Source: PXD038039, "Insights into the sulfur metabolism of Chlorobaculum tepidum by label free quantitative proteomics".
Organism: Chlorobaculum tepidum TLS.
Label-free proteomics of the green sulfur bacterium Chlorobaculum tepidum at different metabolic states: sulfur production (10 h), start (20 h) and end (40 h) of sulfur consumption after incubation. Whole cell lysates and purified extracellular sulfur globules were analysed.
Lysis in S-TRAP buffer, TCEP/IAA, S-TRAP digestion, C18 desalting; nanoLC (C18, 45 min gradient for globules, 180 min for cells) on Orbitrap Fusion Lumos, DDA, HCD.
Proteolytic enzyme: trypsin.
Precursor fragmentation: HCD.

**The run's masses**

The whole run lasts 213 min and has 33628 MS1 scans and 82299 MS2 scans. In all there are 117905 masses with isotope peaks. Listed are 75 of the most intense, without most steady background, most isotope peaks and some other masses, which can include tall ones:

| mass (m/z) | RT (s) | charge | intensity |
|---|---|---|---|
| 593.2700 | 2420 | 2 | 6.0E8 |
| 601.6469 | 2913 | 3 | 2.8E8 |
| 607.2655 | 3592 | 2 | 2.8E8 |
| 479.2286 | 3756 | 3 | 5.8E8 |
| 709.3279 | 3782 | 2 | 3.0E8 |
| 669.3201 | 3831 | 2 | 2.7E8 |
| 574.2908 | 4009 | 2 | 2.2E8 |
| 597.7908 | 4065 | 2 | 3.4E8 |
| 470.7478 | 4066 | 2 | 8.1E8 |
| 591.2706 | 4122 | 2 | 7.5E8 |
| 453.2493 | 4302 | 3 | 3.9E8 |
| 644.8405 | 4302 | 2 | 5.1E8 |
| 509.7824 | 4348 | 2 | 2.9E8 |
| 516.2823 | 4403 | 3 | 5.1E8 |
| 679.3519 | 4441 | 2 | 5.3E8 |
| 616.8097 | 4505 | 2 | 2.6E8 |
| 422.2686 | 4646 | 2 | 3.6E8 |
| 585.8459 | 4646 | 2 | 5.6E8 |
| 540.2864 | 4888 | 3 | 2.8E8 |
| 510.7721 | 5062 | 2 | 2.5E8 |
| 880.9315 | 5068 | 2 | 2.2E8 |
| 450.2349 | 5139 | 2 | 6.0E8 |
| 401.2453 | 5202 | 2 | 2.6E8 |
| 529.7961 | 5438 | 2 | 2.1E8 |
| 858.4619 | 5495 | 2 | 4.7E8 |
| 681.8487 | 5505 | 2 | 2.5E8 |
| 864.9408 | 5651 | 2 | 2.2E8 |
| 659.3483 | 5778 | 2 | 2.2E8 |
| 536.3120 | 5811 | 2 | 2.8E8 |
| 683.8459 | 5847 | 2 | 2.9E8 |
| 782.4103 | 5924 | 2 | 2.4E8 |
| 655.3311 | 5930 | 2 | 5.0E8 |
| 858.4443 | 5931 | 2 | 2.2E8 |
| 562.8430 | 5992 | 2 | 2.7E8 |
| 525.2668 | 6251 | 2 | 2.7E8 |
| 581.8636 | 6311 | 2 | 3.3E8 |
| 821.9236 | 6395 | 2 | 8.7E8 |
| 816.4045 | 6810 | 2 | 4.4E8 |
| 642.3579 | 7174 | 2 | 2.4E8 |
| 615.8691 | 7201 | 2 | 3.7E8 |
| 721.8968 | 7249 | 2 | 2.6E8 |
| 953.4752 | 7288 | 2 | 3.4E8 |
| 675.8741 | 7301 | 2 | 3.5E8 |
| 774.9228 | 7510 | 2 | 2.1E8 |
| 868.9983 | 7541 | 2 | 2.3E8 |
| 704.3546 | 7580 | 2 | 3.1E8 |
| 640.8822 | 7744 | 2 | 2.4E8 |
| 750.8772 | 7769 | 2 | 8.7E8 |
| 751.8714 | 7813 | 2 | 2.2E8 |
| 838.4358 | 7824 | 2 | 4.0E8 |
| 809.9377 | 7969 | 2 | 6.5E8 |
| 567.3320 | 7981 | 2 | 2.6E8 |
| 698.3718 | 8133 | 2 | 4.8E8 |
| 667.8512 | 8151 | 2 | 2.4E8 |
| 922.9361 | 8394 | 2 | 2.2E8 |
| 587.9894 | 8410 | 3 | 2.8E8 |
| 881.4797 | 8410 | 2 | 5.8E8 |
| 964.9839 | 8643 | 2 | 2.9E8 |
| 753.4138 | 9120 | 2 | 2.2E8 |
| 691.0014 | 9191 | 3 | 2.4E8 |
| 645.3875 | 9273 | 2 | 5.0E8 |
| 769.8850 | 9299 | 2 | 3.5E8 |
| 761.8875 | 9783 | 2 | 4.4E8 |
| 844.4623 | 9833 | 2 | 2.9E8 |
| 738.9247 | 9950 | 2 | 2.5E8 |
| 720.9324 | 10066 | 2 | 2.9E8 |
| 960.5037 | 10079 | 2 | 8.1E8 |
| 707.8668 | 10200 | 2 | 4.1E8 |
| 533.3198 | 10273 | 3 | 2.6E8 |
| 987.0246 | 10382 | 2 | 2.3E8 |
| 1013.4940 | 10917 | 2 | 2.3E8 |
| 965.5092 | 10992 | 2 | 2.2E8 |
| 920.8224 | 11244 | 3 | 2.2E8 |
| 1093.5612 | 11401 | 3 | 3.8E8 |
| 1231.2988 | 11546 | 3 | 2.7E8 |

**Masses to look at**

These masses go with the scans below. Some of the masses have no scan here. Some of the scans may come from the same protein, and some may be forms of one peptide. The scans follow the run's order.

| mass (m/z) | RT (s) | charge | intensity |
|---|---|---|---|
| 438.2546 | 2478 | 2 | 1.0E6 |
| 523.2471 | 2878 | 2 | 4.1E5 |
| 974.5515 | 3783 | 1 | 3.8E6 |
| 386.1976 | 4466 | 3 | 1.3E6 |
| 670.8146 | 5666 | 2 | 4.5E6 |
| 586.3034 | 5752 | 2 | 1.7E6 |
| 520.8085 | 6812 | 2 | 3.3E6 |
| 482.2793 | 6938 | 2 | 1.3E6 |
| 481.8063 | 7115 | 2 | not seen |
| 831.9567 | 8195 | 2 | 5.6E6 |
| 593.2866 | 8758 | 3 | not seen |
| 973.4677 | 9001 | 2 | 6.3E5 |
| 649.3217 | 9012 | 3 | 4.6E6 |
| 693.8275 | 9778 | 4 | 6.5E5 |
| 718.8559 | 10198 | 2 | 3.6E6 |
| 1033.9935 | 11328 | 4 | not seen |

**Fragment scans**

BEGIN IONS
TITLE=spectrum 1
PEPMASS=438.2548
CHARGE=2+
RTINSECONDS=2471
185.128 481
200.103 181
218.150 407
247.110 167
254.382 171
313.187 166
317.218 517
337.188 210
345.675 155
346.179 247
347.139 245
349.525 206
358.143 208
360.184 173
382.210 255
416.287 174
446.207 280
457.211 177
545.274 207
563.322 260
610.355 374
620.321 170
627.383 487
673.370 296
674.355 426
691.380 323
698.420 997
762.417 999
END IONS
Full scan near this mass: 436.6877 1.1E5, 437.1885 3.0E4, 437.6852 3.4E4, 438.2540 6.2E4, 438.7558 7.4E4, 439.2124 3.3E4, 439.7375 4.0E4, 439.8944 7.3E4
Peptide: IAQM[+15.9949]VVAK - 99%
Fragment assignments:
185.128 → b2
200.103 → AQ internal
218.150 → y2
247.110 → M[+15.9949]V internal
313.187 → b3
317.218 → y3
346.179 → M[+15.9949]VV internal
347.139 → AQM[+15.9949] internal
416.287 → y4
446.207 → AQM[+15.9949]V internal
563.322 → y5
627.383 → y6-CH4SO
674.355 → y6-NH3
691.380 → y6
698.420 → y7-CH4SO
762.417 → y7

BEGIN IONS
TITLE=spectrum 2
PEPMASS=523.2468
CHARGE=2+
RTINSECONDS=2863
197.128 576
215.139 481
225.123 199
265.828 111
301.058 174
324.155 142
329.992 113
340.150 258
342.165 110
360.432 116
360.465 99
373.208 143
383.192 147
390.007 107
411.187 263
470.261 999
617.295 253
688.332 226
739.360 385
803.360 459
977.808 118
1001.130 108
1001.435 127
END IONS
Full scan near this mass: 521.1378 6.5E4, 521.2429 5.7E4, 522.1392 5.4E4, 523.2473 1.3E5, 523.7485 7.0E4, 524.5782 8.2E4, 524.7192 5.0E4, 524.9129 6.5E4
Peptide: ELDAM[+15.9949]PPEK - 99%
Fragment assignments:
215.139 → a2
225.123 → b2-H2O
324.155 → PPE internal
340.150 → b3-H2O
373.208 → y3
411.187 → b4-H2O
470.261 → y4
617.295 → y5
688.332 → y6
739.360 → y7-CH4SO
803.360 → y7

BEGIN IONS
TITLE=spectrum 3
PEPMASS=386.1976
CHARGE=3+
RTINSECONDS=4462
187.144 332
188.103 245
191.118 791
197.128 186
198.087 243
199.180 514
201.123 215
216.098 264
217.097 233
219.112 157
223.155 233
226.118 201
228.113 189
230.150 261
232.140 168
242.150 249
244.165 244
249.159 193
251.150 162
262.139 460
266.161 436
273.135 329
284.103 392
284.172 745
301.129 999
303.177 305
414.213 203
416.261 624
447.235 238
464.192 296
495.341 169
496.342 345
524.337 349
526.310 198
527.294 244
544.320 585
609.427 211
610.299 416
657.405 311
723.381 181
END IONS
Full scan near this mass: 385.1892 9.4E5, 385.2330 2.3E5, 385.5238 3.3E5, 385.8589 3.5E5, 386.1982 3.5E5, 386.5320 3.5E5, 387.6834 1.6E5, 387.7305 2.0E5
Peptide: AFNTLYYHK - 99%
Fragment assignments:
191.118 → a2
219.112 → b2
266.161 → y2-H2O
284.172 → y2
447.235 → y3
610.299 → y4
723.381 → y5
Looks chimeric with: ILQLAGR (2+, m/z 385.75): y2 232.140, y3 303.177, y4 416.261, y5 544.320, y6 657.405

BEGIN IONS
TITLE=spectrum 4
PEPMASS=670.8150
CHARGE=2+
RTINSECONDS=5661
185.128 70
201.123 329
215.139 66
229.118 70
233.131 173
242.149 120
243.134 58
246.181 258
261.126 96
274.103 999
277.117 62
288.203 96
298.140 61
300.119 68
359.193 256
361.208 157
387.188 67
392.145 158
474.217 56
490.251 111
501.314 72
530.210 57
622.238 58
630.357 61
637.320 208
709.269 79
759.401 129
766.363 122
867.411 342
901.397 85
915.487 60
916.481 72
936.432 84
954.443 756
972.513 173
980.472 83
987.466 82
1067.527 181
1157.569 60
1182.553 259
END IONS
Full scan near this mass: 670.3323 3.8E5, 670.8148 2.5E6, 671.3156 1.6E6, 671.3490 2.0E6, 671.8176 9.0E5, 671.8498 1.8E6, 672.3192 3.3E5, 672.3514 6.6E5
Peptide: SADLSTEFEDVK - 99%
Fragment assignments:
201.123 → LS internal
229.118 → DL internal
246.181 → y2
274.103 → b3
277.117 → EF internal
361.208 → y3
387.188 → b4
392.145 → FED internal
474.217 → b5
490.251 → y4
637.320 → y5
766.363 → y6
867.411 → y7
936.432 → y8-H2O
954.443 → y8
1067.527 → y9
1182.553 → y10
Looks chimeric with: IAGIDEDAVVPDK (2+, m/z 671.35): b2 185.128, b3 242.149, y3 359.193, y9 987.466, y11 1157.569

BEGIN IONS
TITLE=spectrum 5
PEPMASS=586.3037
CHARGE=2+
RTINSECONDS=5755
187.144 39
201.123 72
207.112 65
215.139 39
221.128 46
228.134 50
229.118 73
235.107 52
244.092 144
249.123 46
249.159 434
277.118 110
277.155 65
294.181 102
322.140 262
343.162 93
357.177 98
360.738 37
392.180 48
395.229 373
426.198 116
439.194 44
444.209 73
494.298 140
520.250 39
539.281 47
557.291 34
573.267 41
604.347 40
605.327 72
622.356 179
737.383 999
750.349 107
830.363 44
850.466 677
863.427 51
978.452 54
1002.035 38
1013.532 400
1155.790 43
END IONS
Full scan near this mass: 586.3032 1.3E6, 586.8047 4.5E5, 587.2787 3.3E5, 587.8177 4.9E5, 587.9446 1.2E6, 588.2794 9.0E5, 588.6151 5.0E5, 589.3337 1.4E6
Peptide: SAYIDQVTFK - 99%
Fragment assignments:
201.123 → VT internal
207.112 → AY-CO internal
221.128 → TF-CO internal
228.134 → QV internal
229.118 → ID internal
235.107 → AY internal
244.092 → DQ internal
249.123 → TF internal
277.155 → y2-NH3
294.181 → y2
322.140 → b3
343.162 → DQV internal
357.177 → IDQ internal
392.180 → YID internal
395.229 → y3
444.209 → DQVT internal
494.298 → y4
604.347 → y5-H2O
605.327 → y5-NH3
622.356 → y5
737.383 → y6
850.466 → y7
1013.532 → y8

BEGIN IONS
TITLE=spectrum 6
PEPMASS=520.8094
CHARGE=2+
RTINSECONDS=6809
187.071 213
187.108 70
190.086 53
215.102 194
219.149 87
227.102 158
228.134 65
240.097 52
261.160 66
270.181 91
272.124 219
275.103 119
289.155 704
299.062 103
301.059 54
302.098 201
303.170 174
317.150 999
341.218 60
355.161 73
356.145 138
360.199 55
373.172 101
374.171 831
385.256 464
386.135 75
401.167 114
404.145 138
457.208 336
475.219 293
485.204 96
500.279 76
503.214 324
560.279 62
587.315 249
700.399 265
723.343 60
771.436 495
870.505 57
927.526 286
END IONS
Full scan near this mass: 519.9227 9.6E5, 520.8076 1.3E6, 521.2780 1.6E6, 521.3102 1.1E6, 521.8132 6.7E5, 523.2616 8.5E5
Peptide: IGVALSDPLR - 99%
Fragment assignments:
228.134 → GVA internal
270.181 → b3
341.218 → b4
385.256 → y3
500.279 → y4
587.315 → y5
700.399 → y6
771.436 → y7
870.505 → y8
927.526 → y9

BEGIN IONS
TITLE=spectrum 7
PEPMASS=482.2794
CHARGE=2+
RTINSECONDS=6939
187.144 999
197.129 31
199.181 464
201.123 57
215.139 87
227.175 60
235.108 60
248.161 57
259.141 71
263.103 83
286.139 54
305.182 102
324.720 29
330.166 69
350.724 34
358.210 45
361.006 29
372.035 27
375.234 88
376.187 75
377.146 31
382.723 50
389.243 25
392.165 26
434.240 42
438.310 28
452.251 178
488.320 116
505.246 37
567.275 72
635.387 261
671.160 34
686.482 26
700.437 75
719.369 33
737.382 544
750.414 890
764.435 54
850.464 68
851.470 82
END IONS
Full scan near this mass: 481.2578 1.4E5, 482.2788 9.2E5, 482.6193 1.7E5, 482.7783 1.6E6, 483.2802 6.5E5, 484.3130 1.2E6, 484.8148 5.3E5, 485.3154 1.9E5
Peptide: IIGIDFGTK - 99%
Fragment assignments:
199.181 → a2
227.175 → b2
248.161 → y2
286.139 → GID internal
305.182 → y3
376.187 → IDF internal
434.240 → y4-H2O
452.251 → y4
567.275 → y5
719.369 → y7-H2O
737.382 → y7
850.464 → y8
Looks chimeric with: TIDFLVTR (2+, m/z 482.78): b2 215.139, b3 330.166, y3 375.234, y4 488.320, y5 635.387, y6 750.414

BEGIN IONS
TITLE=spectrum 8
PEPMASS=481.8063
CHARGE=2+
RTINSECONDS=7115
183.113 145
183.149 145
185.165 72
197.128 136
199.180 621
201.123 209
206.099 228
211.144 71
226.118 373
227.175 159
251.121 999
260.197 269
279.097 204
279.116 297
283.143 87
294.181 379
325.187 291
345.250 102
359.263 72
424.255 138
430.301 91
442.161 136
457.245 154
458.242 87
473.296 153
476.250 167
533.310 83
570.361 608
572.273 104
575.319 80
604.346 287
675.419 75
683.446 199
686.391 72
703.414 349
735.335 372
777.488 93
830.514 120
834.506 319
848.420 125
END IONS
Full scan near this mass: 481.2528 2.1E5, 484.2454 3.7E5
Peptide: KGSFLAVLK - 99%
Fragment assignments:
260.197 → y2
359.263 → y3
430.301 → y4
473.296 → p-NH3²⁺
533.310 → b5
604.346 → b6
675.419 → a7
686.391 → b7-NH3
703.414 → b7
777.488 → y7
834.506 → y8
Looks chimeric with: LLYDYFK (2+, m/z 481.25): b2 227.175, y2 294.181, y3 457.245, y4 572.273, y5 735.335, y6 848.420

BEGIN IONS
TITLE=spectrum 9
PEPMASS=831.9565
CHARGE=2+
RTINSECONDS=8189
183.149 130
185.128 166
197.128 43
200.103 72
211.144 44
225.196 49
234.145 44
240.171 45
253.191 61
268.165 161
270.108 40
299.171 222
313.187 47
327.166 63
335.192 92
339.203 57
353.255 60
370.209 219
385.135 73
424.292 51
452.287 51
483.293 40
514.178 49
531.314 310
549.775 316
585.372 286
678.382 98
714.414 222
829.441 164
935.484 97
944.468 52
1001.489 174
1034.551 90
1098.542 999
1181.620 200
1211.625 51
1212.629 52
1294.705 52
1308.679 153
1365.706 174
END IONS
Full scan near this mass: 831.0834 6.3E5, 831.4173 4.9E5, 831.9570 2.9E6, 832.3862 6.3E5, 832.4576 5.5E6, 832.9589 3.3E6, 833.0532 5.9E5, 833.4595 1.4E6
Peptide: ALLGPLPGDDEPVLTR - 99%
Fragment assignments:
183.149 → PL-CO internal
185.128 → b2
197.128 → PV internal
211.144 → PL internal
268.165 → LGP internal
270.108 → PGD internal
385.135 → PGDD internal
424.292 → a5
452.287 → b5
514.178 → PGDDE internal
549.775 → y10²⁺
585.372 → y5
714.414 → y6
829.441 → y7
944.468 → y8
1001.489 → y9
1098.542 → y10
1211.625 → y11
1212.629 → y11 isotope
1308.679 → y12
1365.706 → y13
Looks chimeric with: AVQAIFVEQFPVTSK (2+, m/z 832.46): y2 234.145, b3 299.171, y3 335.192, b4 370.209, b5 483.293, y5 531.314, y6 678.382, y8 935.484, y9 1034.551, y10 1181.620, y11 1294.705

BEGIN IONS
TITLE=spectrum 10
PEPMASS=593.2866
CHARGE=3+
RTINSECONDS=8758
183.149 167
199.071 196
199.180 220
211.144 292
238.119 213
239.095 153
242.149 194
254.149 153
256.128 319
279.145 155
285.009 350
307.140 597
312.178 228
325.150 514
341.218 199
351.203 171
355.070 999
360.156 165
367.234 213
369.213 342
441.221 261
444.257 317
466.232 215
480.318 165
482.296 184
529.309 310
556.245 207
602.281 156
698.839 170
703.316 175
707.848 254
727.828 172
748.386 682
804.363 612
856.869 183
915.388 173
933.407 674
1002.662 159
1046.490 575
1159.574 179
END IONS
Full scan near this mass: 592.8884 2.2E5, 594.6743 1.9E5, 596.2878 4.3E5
Peptide: ESFPGTLIETFDEHR - 99%
Fragment assignments:
199.071 → b2-H2O
238.119 → PGT-H2O internal
256.128 → PGT internal
312.178 → y2
369.213 → PGTL internal
441.221 → y3
482.296 → PGTLI internal
556.245 → y4
703.316 → y5
707.848 → y12²⁺
804.363 → y6
915.388 → y7-H2O
933.407 → y7
1046.490 → y8
1159.574 → y9

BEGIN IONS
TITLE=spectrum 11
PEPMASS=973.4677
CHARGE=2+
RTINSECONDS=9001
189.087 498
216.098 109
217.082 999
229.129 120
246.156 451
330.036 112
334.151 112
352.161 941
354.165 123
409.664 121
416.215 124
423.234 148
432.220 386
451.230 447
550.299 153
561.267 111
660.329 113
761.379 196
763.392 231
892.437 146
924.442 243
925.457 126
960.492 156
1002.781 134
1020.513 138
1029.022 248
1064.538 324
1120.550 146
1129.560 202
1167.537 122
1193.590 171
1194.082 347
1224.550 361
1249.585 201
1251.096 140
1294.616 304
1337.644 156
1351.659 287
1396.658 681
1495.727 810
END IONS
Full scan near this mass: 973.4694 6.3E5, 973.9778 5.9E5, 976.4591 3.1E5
Peptide: VDHVVFEEVESLSETAR - 90%
Fragment assignments:
189.087 → ES-CO internal
217.082 → ES internal
229.129 → y2-NH3
246.156 → y2
334.151 → b3-H2O
352.161 → b3
423.234 → a4
451.230 → b4
550.299 → b5
763.392 → y7
892.437 → y8
1120.550 → y10
1249.585 → y11
1396.658 → y12
1495.727 → y13

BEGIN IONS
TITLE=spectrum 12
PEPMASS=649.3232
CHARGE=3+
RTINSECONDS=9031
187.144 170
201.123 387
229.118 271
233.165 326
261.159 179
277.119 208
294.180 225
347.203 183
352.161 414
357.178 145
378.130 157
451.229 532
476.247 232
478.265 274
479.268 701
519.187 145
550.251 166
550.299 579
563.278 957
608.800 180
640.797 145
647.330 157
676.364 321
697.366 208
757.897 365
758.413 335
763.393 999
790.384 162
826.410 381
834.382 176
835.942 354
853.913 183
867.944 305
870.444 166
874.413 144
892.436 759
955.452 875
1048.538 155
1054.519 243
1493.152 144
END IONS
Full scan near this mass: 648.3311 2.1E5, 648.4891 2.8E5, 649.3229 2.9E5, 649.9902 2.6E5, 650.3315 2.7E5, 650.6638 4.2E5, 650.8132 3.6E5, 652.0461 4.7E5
The same neutral mass as scan 11, at another charge and at about the same time. Shared peaks include scan 11's b3, b4, b5, y7 and y8.
Peptide: VDHVVFEEVESLSETAR - 99%
Fragment assignments:
201.123 → SL internal
229.118 → EV internal
277.119 → FE internal
347.203 → y3
352.161 → b3
451.229 → b4
476.247 → y4
550.299 → b5
563.278 → y5
676.364 → y6
697.366 → b6
763.393 → y7
826.410 → b7
892.436 → y8
955.452 → b8
1054.519 → b9

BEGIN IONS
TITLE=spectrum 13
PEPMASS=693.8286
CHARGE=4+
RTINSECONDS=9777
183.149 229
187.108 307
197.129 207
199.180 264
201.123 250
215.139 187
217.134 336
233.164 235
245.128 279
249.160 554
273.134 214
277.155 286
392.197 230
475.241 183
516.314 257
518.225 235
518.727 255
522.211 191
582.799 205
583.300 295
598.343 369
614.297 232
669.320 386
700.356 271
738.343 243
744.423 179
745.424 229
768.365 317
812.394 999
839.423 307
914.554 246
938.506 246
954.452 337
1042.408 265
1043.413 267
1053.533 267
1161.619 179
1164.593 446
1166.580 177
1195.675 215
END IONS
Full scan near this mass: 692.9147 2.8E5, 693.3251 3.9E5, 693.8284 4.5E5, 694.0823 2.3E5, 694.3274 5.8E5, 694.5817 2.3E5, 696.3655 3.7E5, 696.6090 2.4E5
Peptide: ETHATVHYDPFFYPLDGIGHWNR - 60%; alternatively something unlisted - 40%
Fragment assignments:
475.241 → y3
518.727 → b9-H2O²⁺
582.799 → y10²⁺
583.300 → y10²⁺ isotope
669.320 → y5
839.423 → y7
954.452 → y8
1164.593 → y10

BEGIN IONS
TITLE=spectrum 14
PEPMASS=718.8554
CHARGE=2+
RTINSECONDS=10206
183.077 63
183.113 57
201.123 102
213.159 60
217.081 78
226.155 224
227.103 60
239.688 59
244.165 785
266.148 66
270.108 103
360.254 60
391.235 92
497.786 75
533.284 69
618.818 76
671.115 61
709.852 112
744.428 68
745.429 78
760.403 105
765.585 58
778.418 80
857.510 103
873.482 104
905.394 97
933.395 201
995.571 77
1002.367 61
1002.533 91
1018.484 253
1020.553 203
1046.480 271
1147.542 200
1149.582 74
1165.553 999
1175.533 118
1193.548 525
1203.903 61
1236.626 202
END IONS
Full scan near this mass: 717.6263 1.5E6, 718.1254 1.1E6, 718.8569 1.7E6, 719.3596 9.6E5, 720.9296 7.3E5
Peptide: unknown

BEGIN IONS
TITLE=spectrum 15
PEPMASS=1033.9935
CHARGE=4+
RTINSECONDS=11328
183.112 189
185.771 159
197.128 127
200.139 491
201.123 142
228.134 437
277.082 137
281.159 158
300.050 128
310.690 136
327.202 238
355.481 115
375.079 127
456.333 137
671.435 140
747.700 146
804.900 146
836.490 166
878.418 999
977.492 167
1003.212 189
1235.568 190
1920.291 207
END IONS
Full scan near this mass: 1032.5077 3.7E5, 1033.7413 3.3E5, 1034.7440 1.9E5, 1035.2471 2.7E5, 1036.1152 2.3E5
Peptide: no peptide assigned

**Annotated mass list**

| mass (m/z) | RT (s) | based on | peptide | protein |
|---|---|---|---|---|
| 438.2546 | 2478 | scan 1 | IAQM[+15.9949]VVAK | dut |
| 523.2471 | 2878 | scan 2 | ELDAM[+15.9949]PPEK | Phosphate transport system permease protein PstA (Q8KDZ6) |
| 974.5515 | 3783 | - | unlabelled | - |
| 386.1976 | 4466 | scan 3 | AFNTLYYHK | FAD-binding PCMH-type domain-containing protein (Q8KG00) |
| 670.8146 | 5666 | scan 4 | SADLSTEFEDVK | Phosphate transport system permease protein PstA (Q8KDZ6) |
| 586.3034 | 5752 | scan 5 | SAYIDQVTFK | FAD-binding PCMH-type domain-containing protein (Q8KG00) |
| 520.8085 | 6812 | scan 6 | IGVALSDPLR | CT0082 |
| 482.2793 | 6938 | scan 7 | IIGIDFGTK | CT0082 |
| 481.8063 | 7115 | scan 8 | KGSFLAVLK | FAD-binding PCMH-type domain-containing protein (Q8KG00) |
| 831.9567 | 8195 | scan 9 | ALLGPLPGDDEPVLTR | Phosphate transport system permease protein PstA (Q8KDZ6) |
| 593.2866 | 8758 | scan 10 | ESFPGTLIETFDEHR | CT0082 |
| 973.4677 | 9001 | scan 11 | VDHVVFEEVESLSETAR | dut |
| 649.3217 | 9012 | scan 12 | VDHVVFEEVESLSETAR | dut |
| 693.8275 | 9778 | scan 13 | ETHATVHYDPFFYPLDGIGHWNR (uncertain) | FAD-binding PCMH-type domain-containing protein (Q8KG00), if the peptide is right |
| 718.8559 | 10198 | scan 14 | unlabelled | - |
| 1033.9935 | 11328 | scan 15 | unlabelled | - |

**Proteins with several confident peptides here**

- Scans 1, 11 and 12: 2 peptides of Deoxyuridine 5'-triphosphate nucleotidohydrolase (dut, O68992). These scans cover residues 111-135 of its 152 residues.
- Scans 2, 4 and 9: 3 peptides of Phosphate transport system permease protein PstA (CT0898, Q8KDZ6). These scans cover residues 91-111 and 116-131 of its 448 residues.
- Scans 3, 5 and 8: 3 peptides of FAD-binding PCMH-type domain-containing protein (CT0170, Q8KG00). These scans cover residues 179-188, 263-271 and 333-341 of its 435 residues. Scan 13 may belong here too.
- Scans 6, 7 and 10: 3 peptides of Putative pre-16S rRNA nuclease (CT0082, Q8KG86). These scans cover residues 9-17, 19-28 and 86-100 of its 142 residues.